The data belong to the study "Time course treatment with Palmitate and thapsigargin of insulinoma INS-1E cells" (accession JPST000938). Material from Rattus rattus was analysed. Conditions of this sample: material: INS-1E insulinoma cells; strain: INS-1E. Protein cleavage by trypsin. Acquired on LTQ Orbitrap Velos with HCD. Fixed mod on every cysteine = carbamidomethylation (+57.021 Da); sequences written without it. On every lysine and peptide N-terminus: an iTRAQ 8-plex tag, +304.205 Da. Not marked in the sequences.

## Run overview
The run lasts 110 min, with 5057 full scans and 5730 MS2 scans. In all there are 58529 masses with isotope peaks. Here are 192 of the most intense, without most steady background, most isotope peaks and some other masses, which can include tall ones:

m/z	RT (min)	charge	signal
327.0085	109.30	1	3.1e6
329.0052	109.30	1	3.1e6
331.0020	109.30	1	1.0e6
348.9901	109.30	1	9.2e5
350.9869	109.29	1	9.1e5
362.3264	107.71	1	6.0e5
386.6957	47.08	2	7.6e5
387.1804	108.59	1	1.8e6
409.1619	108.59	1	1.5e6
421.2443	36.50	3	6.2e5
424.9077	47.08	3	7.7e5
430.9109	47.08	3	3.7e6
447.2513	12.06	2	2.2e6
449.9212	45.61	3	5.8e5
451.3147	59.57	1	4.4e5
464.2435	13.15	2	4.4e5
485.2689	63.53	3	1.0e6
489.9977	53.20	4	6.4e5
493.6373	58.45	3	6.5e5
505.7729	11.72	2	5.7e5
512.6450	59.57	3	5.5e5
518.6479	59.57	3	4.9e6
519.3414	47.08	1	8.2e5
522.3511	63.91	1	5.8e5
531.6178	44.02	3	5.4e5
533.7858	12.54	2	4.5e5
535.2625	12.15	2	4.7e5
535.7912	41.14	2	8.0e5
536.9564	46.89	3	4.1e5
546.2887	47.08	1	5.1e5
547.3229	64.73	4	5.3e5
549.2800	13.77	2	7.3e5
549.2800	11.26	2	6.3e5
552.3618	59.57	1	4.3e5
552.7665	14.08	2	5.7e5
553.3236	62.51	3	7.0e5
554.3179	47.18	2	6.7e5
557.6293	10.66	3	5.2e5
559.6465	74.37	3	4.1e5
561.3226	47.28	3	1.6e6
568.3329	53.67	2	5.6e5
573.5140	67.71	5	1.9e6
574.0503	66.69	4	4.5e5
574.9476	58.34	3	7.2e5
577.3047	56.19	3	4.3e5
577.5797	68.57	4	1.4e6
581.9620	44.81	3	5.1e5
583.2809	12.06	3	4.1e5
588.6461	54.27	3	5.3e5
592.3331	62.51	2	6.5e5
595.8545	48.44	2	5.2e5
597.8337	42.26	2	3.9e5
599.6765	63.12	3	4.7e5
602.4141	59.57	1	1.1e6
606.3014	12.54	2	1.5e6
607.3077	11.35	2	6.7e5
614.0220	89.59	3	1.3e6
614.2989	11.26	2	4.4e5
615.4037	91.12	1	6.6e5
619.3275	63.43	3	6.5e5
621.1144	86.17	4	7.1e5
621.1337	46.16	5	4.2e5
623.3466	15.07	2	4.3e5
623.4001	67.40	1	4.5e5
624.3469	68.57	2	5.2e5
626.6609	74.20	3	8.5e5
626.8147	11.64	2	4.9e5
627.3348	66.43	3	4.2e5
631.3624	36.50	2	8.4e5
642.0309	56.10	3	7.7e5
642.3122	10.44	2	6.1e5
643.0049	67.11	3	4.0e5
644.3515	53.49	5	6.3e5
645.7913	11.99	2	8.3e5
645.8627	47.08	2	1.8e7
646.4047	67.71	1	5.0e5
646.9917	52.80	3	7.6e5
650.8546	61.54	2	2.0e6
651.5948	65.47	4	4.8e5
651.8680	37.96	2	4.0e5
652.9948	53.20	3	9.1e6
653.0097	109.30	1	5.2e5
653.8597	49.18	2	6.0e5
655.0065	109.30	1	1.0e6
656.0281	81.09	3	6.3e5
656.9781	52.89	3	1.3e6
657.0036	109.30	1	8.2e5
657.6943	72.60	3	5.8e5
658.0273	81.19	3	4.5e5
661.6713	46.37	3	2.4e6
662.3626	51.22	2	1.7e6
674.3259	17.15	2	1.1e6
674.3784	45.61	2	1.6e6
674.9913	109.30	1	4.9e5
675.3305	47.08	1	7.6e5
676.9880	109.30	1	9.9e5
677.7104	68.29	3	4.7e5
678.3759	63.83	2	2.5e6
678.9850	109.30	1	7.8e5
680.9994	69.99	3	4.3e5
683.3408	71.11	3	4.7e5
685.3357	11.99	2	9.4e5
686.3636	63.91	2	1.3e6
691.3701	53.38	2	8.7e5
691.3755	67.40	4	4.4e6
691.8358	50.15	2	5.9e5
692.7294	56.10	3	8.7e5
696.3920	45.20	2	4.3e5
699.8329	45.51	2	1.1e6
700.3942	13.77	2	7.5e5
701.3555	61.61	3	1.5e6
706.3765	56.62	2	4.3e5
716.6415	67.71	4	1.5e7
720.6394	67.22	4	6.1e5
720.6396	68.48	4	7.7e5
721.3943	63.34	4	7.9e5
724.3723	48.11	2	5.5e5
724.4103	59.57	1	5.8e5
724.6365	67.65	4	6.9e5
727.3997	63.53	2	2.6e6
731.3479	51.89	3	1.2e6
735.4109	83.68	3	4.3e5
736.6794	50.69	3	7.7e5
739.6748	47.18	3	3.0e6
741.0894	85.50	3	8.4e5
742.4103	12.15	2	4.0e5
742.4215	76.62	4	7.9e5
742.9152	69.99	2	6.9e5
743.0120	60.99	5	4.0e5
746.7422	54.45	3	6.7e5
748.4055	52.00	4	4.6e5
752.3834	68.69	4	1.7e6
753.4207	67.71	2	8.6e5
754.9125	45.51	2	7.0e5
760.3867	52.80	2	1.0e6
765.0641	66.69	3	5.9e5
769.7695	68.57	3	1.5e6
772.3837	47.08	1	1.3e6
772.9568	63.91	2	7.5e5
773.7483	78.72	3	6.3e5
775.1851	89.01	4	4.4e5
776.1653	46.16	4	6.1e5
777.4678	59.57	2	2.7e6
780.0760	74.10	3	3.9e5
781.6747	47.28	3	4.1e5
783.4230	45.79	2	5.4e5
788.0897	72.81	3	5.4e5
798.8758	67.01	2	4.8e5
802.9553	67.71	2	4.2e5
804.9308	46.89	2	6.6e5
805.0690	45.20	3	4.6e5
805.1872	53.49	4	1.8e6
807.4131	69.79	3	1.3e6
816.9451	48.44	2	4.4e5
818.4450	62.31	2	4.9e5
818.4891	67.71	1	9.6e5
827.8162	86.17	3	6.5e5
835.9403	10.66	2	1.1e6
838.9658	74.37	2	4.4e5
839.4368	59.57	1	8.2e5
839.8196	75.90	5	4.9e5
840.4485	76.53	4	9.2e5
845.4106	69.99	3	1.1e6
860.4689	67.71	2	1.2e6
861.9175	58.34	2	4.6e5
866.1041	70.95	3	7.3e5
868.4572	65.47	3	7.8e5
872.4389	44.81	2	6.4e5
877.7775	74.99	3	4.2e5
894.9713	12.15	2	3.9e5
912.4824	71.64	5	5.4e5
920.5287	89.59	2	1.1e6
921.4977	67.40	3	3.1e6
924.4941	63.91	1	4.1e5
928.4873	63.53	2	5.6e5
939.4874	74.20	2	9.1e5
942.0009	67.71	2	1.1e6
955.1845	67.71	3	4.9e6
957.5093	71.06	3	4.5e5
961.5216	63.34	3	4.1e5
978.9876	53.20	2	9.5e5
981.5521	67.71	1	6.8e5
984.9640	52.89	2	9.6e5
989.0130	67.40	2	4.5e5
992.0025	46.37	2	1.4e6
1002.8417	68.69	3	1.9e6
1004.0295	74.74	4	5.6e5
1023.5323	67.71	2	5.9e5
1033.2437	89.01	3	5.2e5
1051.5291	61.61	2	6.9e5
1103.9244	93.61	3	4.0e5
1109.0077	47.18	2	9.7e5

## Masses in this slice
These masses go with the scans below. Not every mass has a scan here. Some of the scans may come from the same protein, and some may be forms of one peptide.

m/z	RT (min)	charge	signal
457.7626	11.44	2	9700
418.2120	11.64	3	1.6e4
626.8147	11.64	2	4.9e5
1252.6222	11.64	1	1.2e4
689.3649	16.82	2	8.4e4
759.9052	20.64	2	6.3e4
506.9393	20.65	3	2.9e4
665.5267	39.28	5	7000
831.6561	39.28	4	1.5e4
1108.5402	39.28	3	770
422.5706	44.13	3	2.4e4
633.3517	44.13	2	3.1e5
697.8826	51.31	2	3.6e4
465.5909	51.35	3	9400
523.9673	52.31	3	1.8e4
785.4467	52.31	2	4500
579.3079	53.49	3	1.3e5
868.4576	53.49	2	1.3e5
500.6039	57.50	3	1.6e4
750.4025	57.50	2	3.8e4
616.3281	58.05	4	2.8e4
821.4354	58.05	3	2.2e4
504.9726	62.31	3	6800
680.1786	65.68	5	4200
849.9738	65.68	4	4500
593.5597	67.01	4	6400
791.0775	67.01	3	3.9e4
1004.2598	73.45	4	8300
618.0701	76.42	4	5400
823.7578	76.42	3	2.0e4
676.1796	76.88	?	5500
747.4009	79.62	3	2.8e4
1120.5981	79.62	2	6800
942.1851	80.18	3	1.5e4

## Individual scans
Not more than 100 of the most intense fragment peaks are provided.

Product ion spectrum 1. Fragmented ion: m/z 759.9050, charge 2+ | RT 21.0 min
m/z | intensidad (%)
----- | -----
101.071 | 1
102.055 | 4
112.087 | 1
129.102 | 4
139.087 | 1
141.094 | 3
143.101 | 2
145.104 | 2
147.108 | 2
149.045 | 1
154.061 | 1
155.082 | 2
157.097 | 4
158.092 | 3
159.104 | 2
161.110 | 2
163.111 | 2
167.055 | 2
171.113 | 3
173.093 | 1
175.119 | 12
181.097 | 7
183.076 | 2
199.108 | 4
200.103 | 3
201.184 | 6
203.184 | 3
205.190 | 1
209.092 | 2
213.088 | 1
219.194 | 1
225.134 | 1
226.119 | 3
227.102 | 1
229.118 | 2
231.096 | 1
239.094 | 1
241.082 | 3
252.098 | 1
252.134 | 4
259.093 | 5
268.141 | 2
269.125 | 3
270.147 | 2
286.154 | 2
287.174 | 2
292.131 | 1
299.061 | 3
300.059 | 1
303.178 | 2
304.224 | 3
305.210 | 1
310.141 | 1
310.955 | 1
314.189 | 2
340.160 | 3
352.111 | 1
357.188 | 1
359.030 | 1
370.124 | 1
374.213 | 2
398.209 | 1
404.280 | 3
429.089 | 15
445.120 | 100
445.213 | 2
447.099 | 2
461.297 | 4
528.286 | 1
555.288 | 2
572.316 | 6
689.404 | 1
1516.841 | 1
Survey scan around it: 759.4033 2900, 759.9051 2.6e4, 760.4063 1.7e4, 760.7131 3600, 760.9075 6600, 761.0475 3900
Assigned peaks: y(1) = 175.119, y(5) = 572.316, imm. E = 102.055, b(2) = 461.297, y(1)-17 = 158.092, b(1) = 404.280, y(5)-17 = 555.288, y(2)-17 = 286.154, y(3) = 374.213, y(2) = 303.178, imm. R-17 = 112.087, imm. Q = 101.071, b(4) = 689.404, intact tag = 305.210, y(3)-17 = 357.188
Best match: VGVEEEPTAQR
Certainty: 90%

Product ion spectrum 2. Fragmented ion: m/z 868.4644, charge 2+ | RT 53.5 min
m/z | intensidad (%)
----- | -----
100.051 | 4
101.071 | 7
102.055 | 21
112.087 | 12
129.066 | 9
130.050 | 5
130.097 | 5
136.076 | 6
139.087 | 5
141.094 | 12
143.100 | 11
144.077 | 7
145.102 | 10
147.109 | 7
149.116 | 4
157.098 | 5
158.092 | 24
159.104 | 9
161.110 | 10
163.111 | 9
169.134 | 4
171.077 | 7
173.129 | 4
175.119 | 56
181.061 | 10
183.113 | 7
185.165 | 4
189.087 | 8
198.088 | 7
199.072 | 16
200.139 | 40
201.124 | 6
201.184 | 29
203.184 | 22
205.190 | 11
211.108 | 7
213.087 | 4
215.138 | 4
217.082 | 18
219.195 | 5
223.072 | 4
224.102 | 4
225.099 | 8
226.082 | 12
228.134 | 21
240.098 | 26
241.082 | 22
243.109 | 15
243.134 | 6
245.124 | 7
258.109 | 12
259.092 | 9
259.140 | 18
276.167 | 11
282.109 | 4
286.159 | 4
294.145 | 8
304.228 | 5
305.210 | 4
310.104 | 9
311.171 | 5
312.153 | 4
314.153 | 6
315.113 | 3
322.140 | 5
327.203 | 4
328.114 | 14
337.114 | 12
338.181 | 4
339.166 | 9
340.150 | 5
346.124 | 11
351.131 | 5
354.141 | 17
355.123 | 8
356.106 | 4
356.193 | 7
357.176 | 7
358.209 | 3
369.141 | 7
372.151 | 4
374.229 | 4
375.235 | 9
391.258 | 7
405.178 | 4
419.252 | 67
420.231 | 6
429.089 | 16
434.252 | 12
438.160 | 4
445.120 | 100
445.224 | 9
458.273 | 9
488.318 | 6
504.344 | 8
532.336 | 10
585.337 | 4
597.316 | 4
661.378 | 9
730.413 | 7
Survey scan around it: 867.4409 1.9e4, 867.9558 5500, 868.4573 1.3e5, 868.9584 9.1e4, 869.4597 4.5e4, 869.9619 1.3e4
Assigned peaks: b(1) = 419.252, y(1) = 175.119, y(1)-17 = 158.092, imm. E = 102.055, y(2)-17 = 259.140, EQN-18 internal = 354.141, ESE-18 internal = 328.114, imm. R-17 = 112.087, ESE internal = 346.124, y(2) = 276.167, b(2) = 532.336, b(3) = 661.378, y(3) = 375.235, a(2) = 504.344, a(1) = 391.258, QNL internal = 356.193, y(6) = 730.413, imm. Q = 101.071, y(4) = 488.318, EQN internal = 372.151, NLV internal = 327.203, intact tag = 305.210, y(5)-17 = 585.337, y(3)-17 = 358.209
Best match: NIESEEQNLVTR
Certainty: 90%

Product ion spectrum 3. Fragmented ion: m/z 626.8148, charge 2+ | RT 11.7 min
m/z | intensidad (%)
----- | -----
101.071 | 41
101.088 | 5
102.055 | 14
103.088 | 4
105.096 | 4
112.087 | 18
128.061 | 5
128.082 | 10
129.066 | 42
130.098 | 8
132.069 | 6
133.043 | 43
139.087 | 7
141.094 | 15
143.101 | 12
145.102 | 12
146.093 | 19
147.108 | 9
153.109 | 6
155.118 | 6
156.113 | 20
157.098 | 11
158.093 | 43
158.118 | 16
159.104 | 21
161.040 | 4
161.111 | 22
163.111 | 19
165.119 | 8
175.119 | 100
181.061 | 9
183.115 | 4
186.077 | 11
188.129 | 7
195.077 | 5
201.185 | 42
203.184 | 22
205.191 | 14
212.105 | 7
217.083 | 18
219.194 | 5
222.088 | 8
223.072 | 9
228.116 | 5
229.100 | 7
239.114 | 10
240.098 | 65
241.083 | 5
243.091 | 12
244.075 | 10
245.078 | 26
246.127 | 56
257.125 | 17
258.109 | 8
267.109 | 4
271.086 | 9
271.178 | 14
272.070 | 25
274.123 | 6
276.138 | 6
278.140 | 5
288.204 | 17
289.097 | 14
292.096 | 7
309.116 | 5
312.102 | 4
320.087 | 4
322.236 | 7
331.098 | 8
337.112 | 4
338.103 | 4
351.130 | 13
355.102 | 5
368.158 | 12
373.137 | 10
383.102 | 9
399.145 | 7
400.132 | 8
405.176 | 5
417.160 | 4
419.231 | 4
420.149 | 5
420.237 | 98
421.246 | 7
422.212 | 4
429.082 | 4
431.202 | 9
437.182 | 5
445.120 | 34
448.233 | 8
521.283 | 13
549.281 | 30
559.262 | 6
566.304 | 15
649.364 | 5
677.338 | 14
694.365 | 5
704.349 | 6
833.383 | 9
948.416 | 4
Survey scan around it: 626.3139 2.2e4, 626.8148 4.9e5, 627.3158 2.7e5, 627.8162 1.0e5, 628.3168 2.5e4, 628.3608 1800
Assigned peaks: y(1) = 175.119, b(1) = 420.237, imm. C(cam) = 133.043, y(1)-17 = 158.093, imm. Q = 101.071, b(2) = 549.281, imm. R-17 = 112.087, y(2) = 288.204, b(3) = 677.338, imm. E = 102.055, y(2)-17 = 271.178, a(2) = 521.283, y(6) = 833.383, y(3)-17 = 431.202, y(3) = 448.233, b(1) iso1 = 421.246, y(5) = 704.349, y(4)-17 = 559.262, QQC internal = 417.160
Best match: DEQQCLR
Certainty: 90%

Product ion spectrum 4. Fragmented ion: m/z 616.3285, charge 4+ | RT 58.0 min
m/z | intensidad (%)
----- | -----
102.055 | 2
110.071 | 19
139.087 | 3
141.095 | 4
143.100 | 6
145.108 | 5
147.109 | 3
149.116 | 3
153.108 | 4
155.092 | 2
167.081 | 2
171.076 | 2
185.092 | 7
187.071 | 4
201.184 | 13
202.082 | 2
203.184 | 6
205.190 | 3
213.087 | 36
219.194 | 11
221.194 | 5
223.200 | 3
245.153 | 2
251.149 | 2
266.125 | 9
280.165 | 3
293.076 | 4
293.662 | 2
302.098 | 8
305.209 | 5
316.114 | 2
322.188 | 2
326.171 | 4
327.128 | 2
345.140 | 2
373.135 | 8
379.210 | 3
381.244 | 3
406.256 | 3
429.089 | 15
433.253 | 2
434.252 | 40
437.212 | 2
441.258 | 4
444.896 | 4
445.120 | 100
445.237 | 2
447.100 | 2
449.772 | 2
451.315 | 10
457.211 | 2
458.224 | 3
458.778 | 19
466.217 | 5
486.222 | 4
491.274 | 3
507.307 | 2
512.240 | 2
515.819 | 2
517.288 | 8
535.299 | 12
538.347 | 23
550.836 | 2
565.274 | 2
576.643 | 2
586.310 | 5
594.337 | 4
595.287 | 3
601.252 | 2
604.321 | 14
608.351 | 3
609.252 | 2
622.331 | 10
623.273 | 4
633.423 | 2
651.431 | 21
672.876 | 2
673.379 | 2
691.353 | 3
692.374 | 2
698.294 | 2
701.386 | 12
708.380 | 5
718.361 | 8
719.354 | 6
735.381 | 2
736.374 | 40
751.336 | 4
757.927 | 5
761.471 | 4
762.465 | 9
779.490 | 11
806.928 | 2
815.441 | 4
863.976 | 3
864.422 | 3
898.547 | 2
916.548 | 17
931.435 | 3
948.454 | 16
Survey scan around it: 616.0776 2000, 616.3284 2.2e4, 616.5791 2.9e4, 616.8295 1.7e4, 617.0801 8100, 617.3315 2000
Assigned peaks: b(4) = 736.374, b(1) = 434.252, PD internal = 213.087, y(2) = 538.347, y(3) = 651.431, y(5)^2+ = 458.778, imm. H = 110.071, y(5) = 916.548, b(6) = 948.454, b(3)-18 = 604.321, y(10)^2+ = 701.386, b(2) = 535.299, y(4) = 779.490, b(3) = 622.331, y(1) = 451.315, y(4)-17 = 762.465, HQ internal = 266.125, b(2)-18 = 517.288, b(4)-18 = 718.361, GED internal = 302.098, GEDA internal = 373.135, PD-28 internal = 185.092, b(4)-17 = 719.354, intact tag = 305.209, a(4) = 708.380, y(11)^2+ = 757.927, y(12)^2+ = 815.441, a(3) = 594.337, GE internal = 187.071, PDL internal = 326.171, y(4)-18 = 761.471, y(8)^2+ = 608.351, y(4)-18^2+ = 381.244, IHQ internal = 379.210, b(6)-17 = 931.435, y(13)^2+ = 863.976, a(1) = 406.256, y(3)-18 = 633.423, y(10)-18^2+ = 692.374, SN internal = 202.082, y(5)-18^2+ = 449.772, EDA internal = 316.114, y(12)-17^2+ = 806.928, AIH internal = 322.188, y(9)^2+ iso1 = 673.379, y(7)^2+ = 550.836, DAIH internal = 437.212, y(9)^2+ = 672.876, IH internal = 251.149, PDLGE internal = 512.240, a(2) = 507.307, imm. E = 102.055, y(5)-18 = 898.547, NPD internal = 327.128
Best match: ETSNPDLGEDAIHQLSK
Certainty: 99%

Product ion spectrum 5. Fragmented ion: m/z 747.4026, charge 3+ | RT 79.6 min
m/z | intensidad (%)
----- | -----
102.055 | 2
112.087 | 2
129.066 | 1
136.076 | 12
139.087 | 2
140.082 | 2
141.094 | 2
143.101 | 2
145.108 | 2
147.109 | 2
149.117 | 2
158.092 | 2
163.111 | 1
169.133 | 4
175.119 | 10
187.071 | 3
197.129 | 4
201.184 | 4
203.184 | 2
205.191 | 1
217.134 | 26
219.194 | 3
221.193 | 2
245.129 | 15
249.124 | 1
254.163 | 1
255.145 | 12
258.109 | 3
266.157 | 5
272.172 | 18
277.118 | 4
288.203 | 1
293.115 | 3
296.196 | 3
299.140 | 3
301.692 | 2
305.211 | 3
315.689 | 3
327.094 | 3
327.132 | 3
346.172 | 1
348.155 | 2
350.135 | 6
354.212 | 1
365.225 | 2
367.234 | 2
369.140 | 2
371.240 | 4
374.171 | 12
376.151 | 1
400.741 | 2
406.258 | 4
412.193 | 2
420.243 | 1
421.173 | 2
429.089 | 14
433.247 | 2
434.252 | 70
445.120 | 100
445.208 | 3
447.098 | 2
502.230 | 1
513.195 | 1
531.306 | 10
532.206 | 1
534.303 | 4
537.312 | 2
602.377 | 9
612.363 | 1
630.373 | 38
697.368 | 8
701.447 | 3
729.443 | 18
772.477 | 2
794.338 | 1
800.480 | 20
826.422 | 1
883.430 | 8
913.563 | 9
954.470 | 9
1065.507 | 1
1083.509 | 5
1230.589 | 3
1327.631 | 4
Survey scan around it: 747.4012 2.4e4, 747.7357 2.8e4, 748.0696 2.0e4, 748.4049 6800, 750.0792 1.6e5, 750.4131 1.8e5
Assigned peaks: b(1) = 434.252, b(3) = 630.373, PF-28 internal = 217.134, b(5) = 800.480, y(2) = 272.172, b(4) = 729.443, PF internal = 245.129, y(2)-17 = 255.145, imm. Y = 136.076, PFE internal = 374.171, y(1) = 175.119, b(2) = 531.306, y(8) = 954.470, a(3) = 602.377, b(6) = 913.563, y(5) = 697.368, y(7) = 883.430, GEY internal = 350.135, y(9) = 1083.509, y(4) = 534.303, FE internal = 277.118, a(1) = 406.258, PV-28 internal = 169.133, PV internal = 197.129, y(3) = 371.240, y(11) = 1327.631, a(4) = 701.447, PFEA internal = 445.208, PVV internal = 296.196, YY-28 internal = 299.140, intact tag = 305.211, EY internal = 293.115, YY internal = 327.132, EAG internal = 258.109, GE internal = 187.071, y(10) = 1230.589, imm. E = 102.055, y(1)-17 = 158.092, FEA internal = 348.155, PVVA internal = 367.234, a(5) = 772.477, imm. R-17 = 112.087, AGEY internal = 421.173, PFEAG internal = 502.230, GEYY internal = 513.195, b(3)-18 = 612.363, AG internal = 129.066, y(3)-17 = 354.212, y(9)-18 = 1065.507, FE-28 internal = 249.124, y(2)-18 = 254.163
Best match: EPVVALPFEAGEYYVPR
Certainty: 99%

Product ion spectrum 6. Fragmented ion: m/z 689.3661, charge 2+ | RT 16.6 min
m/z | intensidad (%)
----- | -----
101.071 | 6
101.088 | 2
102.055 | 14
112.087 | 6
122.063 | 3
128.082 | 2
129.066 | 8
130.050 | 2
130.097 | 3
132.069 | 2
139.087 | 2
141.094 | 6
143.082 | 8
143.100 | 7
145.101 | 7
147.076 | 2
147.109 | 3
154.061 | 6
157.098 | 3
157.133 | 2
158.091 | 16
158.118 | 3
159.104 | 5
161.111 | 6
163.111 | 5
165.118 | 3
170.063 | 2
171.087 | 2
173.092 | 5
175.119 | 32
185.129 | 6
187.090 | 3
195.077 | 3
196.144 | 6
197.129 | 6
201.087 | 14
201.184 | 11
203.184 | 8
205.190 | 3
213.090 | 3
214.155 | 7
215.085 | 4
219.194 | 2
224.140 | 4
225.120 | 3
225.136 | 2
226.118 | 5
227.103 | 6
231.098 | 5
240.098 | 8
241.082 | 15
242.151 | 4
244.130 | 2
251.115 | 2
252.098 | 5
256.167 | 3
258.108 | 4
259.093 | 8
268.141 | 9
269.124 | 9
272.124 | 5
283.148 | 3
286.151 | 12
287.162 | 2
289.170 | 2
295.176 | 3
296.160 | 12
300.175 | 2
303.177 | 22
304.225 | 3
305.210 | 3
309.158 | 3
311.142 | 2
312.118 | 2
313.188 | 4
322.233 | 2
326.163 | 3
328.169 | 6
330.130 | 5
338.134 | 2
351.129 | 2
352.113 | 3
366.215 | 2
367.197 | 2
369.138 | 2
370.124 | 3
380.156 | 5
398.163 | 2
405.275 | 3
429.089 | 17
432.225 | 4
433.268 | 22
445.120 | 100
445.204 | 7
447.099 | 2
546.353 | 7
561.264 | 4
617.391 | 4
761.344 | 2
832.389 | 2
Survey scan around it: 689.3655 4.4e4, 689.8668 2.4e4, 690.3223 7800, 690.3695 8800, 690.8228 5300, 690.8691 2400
Assigned peaks: y(1) = 175.119, b(1) = 433.268, y(2) = 303.177, y(1)-17 = 158.091, imm. E = 102.055, y(2)-17 = 286.151, b(2) = 546.353, imm. R-17 = 112.087, imm. Q = 101.071, y(4)-18^2+ = 272.124, AEE internal = 330.130, y(4) = 561.264, y(3) = 432.225, b(3) = 617.391, a(1) = 405.275, intact tag = 305.210, LAA internal = 256.167, AEE-18 internal = 312.118, y(7) = 832.389, y(6) = 761.344
Best match: QLAAEEEQR
Certainty: 99%

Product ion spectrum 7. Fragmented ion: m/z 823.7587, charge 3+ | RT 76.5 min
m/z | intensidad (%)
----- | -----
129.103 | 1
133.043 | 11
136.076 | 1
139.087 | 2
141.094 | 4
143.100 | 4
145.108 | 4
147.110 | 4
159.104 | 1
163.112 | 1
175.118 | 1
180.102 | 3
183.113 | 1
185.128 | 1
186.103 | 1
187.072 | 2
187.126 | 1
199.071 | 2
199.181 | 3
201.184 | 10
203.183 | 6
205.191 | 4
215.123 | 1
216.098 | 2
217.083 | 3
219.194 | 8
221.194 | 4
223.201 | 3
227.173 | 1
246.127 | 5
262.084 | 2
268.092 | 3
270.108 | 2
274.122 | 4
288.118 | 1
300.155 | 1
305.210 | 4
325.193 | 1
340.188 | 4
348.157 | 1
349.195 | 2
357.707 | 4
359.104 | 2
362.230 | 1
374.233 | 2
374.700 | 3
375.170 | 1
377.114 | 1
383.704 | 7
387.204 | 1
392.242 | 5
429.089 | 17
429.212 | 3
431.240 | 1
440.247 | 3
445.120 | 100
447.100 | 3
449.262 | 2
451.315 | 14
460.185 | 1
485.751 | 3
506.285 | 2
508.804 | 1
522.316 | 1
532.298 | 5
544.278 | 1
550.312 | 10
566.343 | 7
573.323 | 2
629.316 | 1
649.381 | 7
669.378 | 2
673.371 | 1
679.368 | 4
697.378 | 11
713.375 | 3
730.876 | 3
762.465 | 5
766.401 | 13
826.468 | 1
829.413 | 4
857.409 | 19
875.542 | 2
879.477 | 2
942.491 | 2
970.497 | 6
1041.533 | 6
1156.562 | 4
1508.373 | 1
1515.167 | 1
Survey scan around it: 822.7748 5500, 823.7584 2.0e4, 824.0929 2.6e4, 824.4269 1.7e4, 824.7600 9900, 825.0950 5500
Assigned peaks: b(5) = 857.409, y(1) = 451.315, b(4) = 697.378, imm. C(cam) = 133.043, b(3) = 550.312, y(2) = 566.343, y(3)-64 = 649.381, b(6) = 970.497, b(7) = 1041.533, b(1) = 392.242, b(3)-18 = 532.298, y(4)-64 = 762.465, b(8) = 1156.562, b(4)-18 = 679.368, intact tag = 305.210, a(5) = 829.413, y(3) = 713.375, b(2) = 449.262, a(4) = 669.378, y(5)-64 = 875.542, a(6) = 942.491, ADT-18 internal = 270.108, DTC-18 internal = 359.104, a(3) = 522.316, CLAD internal = 460.185, ADT internal = 288.118, y(4) = 826.468, DTC internal = 377.114, LAD internal = 300.155, TCL internal = 375.170, CLL internal = 387.204
Best match: SGTFCLADTCLLLM[+15.9949]DK
Certainty: 99%

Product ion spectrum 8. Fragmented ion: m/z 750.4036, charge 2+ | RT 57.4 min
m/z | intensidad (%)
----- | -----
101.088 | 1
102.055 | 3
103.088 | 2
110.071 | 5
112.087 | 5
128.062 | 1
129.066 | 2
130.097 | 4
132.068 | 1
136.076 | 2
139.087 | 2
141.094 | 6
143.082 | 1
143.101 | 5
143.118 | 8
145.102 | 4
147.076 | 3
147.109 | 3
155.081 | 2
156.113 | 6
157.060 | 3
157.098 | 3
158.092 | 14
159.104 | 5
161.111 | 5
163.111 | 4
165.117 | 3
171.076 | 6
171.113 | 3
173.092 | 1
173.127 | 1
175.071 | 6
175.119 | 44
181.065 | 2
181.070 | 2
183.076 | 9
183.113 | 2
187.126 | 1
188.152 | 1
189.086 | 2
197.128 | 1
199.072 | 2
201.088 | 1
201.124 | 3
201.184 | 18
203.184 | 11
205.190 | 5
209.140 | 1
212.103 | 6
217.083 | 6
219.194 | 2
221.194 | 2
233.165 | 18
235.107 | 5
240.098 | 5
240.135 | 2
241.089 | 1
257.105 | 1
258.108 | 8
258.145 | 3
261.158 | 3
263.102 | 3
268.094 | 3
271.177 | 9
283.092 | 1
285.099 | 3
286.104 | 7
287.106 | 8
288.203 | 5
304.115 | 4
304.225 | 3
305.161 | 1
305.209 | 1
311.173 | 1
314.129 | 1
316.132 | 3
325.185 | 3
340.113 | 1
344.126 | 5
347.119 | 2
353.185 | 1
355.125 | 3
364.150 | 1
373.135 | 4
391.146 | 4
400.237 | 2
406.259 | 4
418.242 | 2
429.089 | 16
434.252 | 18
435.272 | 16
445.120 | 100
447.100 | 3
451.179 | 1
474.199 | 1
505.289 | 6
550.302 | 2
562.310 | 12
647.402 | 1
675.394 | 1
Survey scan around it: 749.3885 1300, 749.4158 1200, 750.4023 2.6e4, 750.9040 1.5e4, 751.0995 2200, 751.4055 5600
Assigned peaks: y(1) = 175.119, b(1) = 434.252, y(3) = 435.272, y(1)-17 = 158.092, b(3) = 562.310, y(2)-17 = 271.177, STD-18 internal = 286.104, b(2) = 505.289, y(2) = 288.203, imm. R-17 = 112.087, STD internal = 304.115, SSTD internal = 391.146, a(1) = 406.259, imm. E = 102.055, GIS internal = 258.145, y(3)-17 = 418.242, GIS-18 internal = 240.135, y(4) = 550.302, STDF internal = 451.179, TDF internal = 364.150, a(4) = 647.402, intact tag = 305.209, b(4) = 675.394
Best match: EAGISSTDFIR
Certainty: 99%

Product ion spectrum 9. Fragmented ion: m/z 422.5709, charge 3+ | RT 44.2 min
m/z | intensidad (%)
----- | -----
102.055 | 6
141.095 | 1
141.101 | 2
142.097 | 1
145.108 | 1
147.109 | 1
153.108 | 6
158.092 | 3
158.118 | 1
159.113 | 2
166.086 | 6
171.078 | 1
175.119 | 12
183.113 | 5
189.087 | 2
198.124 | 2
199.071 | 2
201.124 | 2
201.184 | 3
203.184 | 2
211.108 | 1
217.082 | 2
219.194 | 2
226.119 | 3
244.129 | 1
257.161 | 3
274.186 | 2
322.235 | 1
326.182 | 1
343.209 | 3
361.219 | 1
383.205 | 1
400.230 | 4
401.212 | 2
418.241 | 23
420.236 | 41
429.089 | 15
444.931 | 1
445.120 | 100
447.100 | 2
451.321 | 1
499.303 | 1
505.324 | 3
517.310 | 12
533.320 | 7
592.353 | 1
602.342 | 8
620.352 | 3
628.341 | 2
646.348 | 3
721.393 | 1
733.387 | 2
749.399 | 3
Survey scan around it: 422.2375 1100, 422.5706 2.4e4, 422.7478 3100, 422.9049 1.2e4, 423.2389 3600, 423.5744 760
Assigned peaks: b(1) = 420.236, y(4) = 418.241, y(5) = 517.310, y(1) = 175.119, b(3)-18 = 602.342, b(2) = 533.320, imm. E = 102.055, LS-18 internal = 183.113, y(4)-18 = 400.230, b(3) = 620.352, y(6) = 646.348, y(1)-17 = 158.092, b(4) = 749.399, y(2)-17 = 257.161, VGS-18 internal = 226.119, y(3)-18 = 343.209, a(2) = 505.324, y(4)-17 = 401.212, SE internal = 217.082, y(7) = 733.387, y(2) = 274.186, y(6)-18 = 628.341, SE-28 internal = 189.087, SE-18 internal = 199.071, LS internal = 201.124, a(3) = 592.353, y(3) = 361.219, a(4) = 721.393, y(5)-18 = 499.303, VGS internal = 244.129
Best match: DLSEVGSVR
Certainty: 99%

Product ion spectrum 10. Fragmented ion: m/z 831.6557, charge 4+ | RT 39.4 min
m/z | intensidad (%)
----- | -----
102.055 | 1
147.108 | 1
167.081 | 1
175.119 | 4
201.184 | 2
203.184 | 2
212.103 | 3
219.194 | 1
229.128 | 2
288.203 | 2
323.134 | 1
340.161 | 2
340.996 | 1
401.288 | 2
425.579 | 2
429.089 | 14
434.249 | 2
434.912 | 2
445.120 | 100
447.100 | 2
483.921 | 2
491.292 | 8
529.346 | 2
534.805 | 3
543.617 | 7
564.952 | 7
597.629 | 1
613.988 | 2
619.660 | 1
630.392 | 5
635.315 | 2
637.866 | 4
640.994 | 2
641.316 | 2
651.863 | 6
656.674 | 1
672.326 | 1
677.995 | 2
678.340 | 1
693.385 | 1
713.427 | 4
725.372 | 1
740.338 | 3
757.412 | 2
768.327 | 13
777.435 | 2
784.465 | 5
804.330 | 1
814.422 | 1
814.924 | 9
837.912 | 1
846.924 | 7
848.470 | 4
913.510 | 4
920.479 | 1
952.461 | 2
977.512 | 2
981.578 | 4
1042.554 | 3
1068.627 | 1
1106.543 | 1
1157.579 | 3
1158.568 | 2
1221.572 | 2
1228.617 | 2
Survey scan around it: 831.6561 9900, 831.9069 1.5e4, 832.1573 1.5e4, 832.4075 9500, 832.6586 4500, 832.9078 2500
Assigned peaks: b(3)^2+ = 491.292, b(9)^3+ = 564.952, b(9)^2+ = 846.924, b(6)^2+ = 651.863, y(7)-64 = 784.465, y(5) = 630.392, y(7) = 848.470, y(8)-64 = 913.510, y(1) = 175.119, y(6)-64 = 713.427, b(3) = 981.578, b(4)^2+ = 534.805, y(10)-64 = 1157.579, y(9)-64 = 1042.554, y(2) = 288.203, b(11)^3+ = 635.315, PNQ internal = 340.161, y(10) = 1221.572, y(4) = 529.346, y(10)-64 iso1 = 1158.568, b(12)^3+ = 677.995, b(7)^3+ = 483.921, y(8) = 977.512, y(3) = 401.288, y(11)-64 = 1228.617, y(6) = 777.435, b(11)^2+ = 952.461, b(6)^3+ = 434.912, b(1) = 434.249, y(9) = 1106.543, b(12)^3+ iso1 = 678.340, b(7)^2+ = 725.372, b(9)-18^2+ = 837.912, b(4) = 1068.627, imm. E = 102.055
Best match: EKDSPHM[+15.9949]QDPNQADEEAM[+15.9949]TQIIR
Certainty: 99%

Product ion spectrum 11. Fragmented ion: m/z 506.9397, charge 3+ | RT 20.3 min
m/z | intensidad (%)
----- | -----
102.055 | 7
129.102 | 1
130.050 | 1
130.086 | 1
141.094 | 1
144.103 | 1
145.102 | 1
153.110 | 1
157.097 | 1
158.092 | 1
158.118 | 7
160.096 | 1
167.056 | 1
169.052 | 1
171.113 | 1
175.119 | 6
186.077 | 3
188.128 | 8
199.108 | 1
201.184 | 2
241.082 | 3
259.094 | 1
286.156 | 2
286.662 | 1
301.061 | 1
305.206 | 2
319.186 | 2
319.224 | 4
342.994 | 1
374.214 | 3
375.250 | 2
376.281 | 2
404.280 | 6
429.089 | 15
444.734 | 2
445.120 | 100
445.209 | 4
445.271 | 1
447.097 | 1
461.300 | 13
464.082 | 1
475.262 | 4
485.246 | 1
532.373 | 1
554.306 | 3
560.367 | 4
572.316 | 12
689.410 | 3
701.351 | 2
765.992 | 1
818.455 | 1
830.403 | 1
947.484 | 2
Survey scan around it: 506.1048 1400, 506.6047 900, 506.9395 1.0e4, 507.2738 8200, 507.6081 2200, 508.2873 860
The same neutral mass as scan 1, at another charge. Recurring here: that scan's b(1), b(2), b(4), y(1), y(3) and y(5).
Assigned peaks: b(2) = 461.300, y(5) = 572.316, imm. E = 102.055, b(1) = 404.280, y(1) = 175.119, y(4) = 475.262, b(3) = 560.367, y(5)-18 = 554.306, y(3) = 374.214, b(4) = 689.410, b(6) = 947.484, y(6) = 701.351, a(1) = 376.281, y(2)-17 = 286.156, a(3) = 532.373, y(5)^2+ = 286.662, y(1)-17 = 158.092, y(7) = 830.403, b(5) = 818.455
Best match: VGVEEEPTAQR
Certainty: 99%

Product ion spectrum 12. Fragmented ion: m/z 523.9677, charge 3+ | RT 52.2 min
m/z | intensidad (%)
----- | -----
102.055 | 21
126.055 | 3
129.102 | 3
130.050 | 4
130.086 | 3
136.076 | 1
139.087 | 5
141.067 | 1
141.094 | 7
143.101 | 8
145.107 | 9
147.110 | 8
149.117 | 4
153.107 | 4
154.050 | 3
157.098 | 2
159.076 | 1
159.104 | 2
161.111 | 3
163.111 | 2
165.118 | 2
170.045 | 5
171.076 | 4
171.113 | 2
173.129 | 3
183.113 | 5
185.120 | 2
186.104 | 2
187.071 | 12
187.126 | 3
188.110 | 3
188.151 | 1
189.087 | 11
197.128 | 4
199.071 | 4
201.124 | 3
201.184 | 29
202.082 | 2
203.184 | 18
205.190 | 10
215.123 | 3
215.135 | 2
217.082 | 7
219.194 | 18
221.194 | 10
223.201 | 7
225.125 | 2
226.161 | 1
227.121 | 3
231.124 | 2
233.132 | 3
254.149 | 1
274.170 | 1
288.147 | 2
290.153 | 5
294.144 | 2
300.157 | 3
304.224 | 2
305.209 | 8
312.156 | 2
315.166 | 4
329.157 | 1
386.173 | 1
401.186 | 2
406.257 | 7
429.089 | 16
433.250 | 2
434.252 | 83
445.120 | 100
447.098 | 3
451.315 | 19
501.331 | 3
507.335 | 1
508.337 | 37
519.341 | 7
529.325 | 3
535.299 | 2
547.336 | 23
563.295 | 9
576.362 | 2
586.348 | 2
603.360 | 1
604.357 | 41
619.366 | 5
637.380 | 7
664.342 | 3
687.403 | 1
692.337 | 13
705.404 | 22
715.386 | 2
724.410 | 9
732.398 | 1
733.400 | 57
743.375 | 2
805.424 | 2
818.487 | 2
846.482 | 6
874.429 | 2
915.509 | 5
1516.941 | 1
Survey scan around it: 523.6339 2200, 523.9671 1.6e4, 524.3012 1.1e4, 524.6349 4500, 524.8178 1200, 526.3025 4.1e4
Assigned peaks: b(1) = 434.252, b(4) = 733.400, b(3) = 604.357, y(2) = 508.337, b(2) = 547.336, a(4) = 705.404, imm. E = 102.055, y(1) = 451.315, y(4) = 724.410, intact tag = 305.209, a(1) = 406.257, y(3) = 637.380, a(2) = 519.341, b(5) = 846.482, y(3)-18 = 619.366, b(6)-18 = 915.509, LGE internal = 300.157, b(2)-18 = 529.325, a(5) = 818.487, b(4)-18 = 715.386, a(3) = 576.362, b(3)-18 = 586.348, y(1)^2+ = 226.161
Best match: ELGELSEGK
Certainty: 99%

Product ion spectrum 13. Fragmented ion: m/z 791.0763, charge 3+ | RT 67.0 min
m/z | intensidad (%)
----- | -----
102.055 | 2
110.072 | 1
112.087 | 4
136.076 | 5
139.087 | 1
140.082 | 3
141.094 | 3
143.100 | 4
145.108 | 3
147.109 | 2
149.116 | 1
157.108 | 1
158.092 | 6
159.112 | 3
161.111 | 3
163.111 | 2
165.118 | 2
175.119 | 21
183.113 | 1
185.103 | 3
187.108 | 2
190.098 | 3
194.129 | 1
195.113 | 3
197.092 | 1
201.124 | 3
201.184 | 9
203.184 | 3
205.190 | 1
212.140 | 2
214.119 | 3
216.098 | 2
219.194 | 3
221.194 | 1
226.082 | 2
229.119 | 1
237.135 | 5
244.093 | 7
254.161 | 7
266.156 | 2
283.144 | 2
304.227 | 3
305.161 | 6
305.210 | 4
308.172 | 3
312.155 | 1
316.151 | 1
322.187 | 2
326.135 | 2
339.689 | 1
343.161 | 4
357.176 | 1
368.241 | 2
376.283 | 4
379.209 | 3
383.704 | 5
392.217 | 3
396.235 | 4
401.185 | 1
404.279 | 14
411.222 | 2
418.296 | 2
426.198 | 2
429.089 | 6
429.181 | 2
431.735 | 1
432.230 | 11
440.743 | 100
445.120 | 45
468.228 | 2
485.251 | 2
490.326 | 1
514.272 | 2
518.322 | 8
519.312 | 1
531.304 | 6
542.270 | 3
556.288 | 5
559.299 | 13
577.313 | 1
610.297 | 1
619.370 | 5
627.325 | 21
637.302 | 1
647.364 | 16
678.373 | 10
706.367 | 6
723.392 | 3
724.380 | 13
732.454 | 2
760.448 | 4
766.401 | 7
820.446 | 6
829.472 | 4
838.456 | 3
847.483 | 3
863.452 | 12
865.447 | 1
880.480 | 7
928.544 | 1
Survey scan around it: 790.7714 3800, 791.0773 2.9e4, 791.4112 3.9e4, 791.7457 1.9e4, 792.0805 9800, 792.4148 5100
Assigned peaks: y(7)^2+ = 440.743, y(1) = 175.119, y(5) = 627.325, b(3) = 647.364, b(1) = 404.279, PRAAY internal = 559.299, y(7)-17 = 863.452, y(7)-17^2+ = 432.230, b(2) = 518.322, y(6)-17 = 766.401, NE internal = 244.093, PR internal = 254.161, y(7) = 880.480, PRAAYF internal = 706.367, y(1)-17 = 158.092, y(2)-17 = 305.161, imm. Y = 136.076, y(4) = 556.288, a(3) = 619.370, y(6)-17^2+ = 383.704, imm. R-17 = 112.087, intact tag = 305.210, b(5)-18 = 829.472, b(4) = 760.448, PRAA internal = 396.235, a(1) = 376.283, SV-28 internal = 159.112, b(5) = 847.483, y(6)^2+ = 392.217, IS internal = 201.124, y(3) = 485.251, NE-28 internal = 216.098, NE-18 internal = 226.082, SV internal = 187.108, imm. E = 102.055, a(4) = 732.454, y(2) = 322.187, y(3)-17 = 468.228, a(2) = 490.326, VE internal = 229.119, NEI internal = 357.176, y(1)-18 = 157.108, IS-18 internal = 183.113, SVE internal = 316.151, y(5)-17 = 610.297, b(6)-18 = 928.544
Best match: VNEISVEVDSDPRAAYFR
Certainty: 99%

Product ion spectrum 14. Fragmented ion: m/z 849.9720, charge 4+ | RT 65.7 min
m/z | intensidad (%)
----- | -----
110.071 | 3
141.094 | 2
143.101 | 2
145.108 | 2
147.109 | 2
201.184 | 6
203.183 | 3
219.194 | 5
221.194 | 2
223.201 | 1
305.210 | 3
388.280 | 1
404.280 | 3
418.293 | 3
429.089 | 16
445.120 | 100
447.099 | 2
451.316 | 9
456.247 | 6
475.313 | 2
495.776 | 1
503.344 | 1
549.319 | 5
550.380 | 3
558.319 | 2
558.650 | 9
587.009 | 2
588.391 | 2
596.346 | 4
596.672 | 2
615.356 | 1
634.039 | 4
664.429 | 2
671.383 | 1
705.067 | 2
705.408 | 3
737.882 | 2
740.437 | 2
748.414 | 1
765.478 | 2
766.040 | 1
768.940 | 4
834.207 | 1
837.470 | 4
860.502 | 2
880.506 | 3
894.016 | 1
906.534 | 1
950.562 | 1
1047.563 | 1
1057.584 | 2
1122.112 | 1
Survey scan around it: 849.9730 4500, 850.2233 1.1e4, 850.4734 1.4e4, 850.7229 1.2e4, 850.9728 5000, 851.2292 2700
Assigned peaks: b(10)^3+ = 558.650, y(1) = 451.316, b(11)^3+ = 596.346, b(10)^2+ = 837.470, b(12)^3+ = 634.039, b(9)^2+ = 768.940, b(1) = 418.293, imm. H = 110.071, b(14)^3+ = 705.408, intact tag = 305.210, y(2) = 550.380, y(4) = 765.478, b(2) = 475.313, y(3) = 664.429, b(3) = 588.391, b(8)^2+ = 740.437, b(11)^3+ iso1 = 596.672, b(14)^2+ = 1057.584, b(11)^2+ = 894.016, b(7) = 1047.563, b(12)^2+ = 950.562, b(15)^3+ = 748.414, y(6)-17^2+ = 495.776, b(15)^2+ = 1122.112
Best match: LGIQTDDKGHILVDEFQNTNVK
Certainty: 90%

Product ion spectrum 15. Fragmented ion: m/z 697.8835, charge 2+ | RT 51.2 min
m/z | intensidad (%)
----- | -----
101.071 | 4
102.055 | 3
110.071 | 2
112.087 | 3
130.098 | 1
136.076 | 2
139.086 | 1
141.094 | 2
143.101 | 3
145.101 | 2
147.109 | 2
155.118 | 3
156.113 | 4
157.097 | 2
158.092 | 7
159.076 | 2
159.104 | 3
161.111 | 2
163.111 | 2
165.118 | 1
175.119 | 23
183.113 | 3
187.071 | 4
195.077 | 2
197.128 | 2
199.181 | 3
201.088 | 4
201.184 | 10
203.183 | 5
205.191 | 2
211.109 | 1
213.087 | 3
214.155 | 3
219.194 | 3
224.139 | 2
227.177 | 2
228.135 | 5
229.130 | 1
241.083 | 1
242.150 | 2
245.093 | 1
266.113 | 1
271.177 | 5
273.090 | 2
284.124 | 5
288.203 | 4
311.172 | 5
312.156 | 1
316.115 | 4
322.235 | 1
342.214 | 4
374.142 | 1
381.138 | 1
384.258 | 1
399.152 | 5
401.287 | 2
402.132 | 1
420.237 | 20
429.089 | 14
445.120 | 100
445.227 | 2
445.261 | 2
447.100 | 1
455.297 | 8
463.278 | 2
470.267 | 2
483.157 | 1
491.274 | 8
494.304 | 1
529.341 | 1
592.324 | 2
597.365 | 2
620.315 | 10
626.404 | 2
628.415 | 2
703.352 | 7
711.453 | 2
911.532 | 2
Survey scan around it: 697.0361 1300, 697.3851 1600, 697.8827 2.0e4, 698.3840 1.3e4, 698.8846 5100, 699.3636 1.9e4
Assigned peaks: y(1) = 175.119, b(1) = 420.237, b(3) = 620.315, b(2) = 491.274, b(4)-64 = 703.352, y(1)-17 = 158.092, y(2)-17 = 271.177, imm. Q = 101.071, y(2) = 288.203, imm. E = 102.055, imm. R-17 = 112.087, y(8)-64 = 911.532, y(3) = 401.287, y(5) = 628.415, a(3) = 592.324, y(6)-64 = 711.453, a(2) = 463.278, y(4) = 529.341, y(3)-17 = 384.258
Best match: DAEM[+15.9949]VQLLR
Certainty: 99%

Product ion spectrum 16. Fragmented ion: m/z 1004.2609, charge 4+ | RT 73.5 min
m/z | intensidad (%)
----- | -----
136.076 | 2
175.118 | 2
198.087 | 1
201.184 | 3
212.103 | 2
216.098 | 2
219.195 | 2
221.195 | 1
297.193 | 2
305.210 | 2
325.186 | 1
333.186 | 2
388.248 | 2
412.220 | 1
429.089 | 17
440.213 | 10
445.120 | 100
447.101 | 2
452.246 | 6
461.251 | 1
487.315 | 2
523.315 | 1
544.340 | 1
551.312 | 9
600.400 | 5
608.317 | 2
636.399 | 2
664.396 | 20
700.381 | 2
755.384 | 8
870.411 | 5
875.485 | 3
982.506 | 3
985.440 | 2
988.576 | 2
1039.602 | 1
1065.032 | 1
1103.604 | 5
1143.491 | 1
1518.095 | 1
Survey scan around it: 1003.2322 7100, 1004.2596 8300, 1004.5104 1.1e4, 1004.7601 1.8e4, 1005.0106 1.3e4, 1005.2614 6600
Assigned peaks: b(3) = 664.396, PGGID internal = 440.213, b(2) = 551.312, y(6) = 755.384, b(1) = 452.246, y(7) = 870.411, b(3)-64 = 600.400, b(8) = 1103.604, b(6) = 875.485, b(2)-64 = 487.315, y(8) = 985.440, imm. Y = 136.076, b(7) = 988.576, a(3) = 636.399, y(5) = 608.317, y(3) = 333.186, intact tag = 305.210, y(1) = 175.118, PGG internal = 212.103, a(2) = 523.315, y(10) = 1143.491, y(4) = 461.251, b(8)-64 = 1039.602, IPGG internal = 325.186
Best match: M[+15.9949]VIPGGIDVNTYLQKPSQGM[+15.9949]TSADDFFQGTR
Certainty: 90%

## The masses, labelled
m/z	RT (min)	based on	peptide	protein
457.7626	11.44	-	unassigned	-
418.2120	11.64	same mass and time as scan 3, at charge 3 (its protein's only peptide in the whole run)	DEQQCLR	Tm7sf2 (rests on one peptide)
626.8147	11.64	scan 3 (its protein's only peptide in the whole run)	DEQQCLR	Tm7sf2 (rests on one peptide)
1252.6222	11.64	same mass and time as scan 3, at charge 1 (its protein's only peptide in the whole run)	DEQQCLR	Tm7sf2 (rests on one peptide)
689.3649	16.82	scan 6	QLAAEEEQR	Plec
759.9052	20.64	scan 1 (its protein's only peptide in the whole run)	VGVEEEPTAQR	Mki67 (rests on one peptide)
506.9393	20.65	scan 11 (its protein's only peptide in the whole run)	VGVEEEPTAQR	Mki67 (rests on one peptide)
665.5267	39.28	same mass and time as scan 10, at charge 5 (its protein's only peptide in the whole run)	EKDSPHM[+15.9949]QDPNQADEEAM[+15.9949]TQIIR	Nfya (rests on one peptide)
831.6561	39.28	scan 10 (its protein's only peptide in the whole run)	EKDSPHM[+15.9949]QDPNQADEEAM[+15.9949]TQIIR	Nfya (rests on one peptide)
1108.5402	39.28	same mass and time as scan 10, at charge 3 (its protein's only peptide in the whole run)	EKDSPHM[+15.9949]QDPNQADEEAM[+15.9949]TQIIR	Nfya (rests on one peptide)
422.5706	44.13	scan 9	DLSEVGSVR	Plec
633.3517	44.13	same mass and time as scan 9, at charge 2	DLSEVGSVR	Plec
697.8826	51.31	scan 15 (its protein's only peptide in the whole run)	DAEM[+15.9949]VQLLR	Nfkbib (rests on one peptide)
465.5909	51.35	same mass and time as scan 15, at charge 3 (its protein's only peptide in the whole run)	DAEM[+15.9949]VQLLR	Nfkbib (rests on one peptide)
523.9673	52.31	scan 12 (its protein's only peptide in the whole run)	ELGELSEGK	Ptgr3 (rests on one peptide)
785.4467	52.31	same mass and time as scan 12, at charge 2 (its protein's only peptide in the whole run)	ELGELSEGK	Ptgr3 (rests on one peptide)
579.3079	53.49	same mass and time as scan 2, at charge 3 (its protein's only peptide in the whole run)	NIESEEQNLVTR	Lbr (rests on one peptide)
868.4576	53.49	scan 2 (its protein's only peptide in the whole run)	NIESEEQNLVTR	Lbr (rests on one peptide)
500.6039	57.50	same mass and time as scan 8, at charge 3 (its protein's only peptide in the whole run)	EAGISSTDFIR	Mars2 (rests on one peptide)
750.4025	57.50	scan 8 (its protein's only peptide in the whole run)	EAGISSTDFIR	Mars2 (rests on one peptide)
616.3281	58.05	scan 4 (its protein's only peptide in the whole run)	ETSNPDLGEDAIHQLSK	Wdr75 (rests on one peptide)
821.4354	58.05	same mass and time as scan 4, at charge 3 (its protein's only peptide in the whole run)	ETSNPDLGEDAIHQLSK	Wdr75 (rests on one peptide)
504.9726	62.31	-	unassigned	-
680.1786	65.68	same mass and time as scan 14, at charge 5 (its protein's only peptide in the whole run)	LGIQTDDKGHILVDEFQNTNVK	Gsr (rests on one peptide)
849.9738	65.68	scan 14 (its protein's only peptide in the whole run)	LGIQTDDKGHILVDEFQNTNVK	Gsr (rests on one peptide)
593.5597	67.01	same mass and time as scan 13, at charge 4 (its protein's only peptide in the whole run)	VNEISVEVDSDPRAAYFR	Cad (rests on one peptide)
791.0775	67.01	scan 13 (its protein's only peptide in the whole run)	VNEISVEVDSDPRAAYFR	Cad (rests on one peptide)
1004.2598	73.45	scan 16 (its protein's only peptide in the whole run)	M[+15.9949]VIPGGIDVNTYLQKPSQGM[+15.9949]TSADDFFQGTR	Crmp1 (rests on one peptide)
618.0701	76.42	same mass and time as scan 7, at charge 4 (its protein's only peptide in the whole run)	SGTFCLADTCLLLM[+15.9949]DK	Ptpn1 (rests on one peptide)
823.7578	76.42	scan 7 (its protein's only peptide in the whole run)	SGTFCLADTCLLLM[+15.9949]DK	Ptpn1 (rests on one peptide)
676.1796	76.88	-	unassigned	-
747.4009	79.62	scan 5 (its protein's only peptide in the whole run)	EPVVALPFEAGEYYVPR	Bex2 (rests on one peptide)
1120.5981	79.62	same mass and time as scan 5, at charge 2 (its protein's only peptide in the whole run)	EPVVALPFEAGEYYVPR	Bex2 (rests on one peptide)
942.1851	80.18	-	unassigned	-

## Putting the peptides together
- Scans 6 and 9: 2 peptides of Plectin (Plec, P30427, Rattus norvegicus). These scans cover residues 2114-2122 and 3480-3488 of its 4687 residues.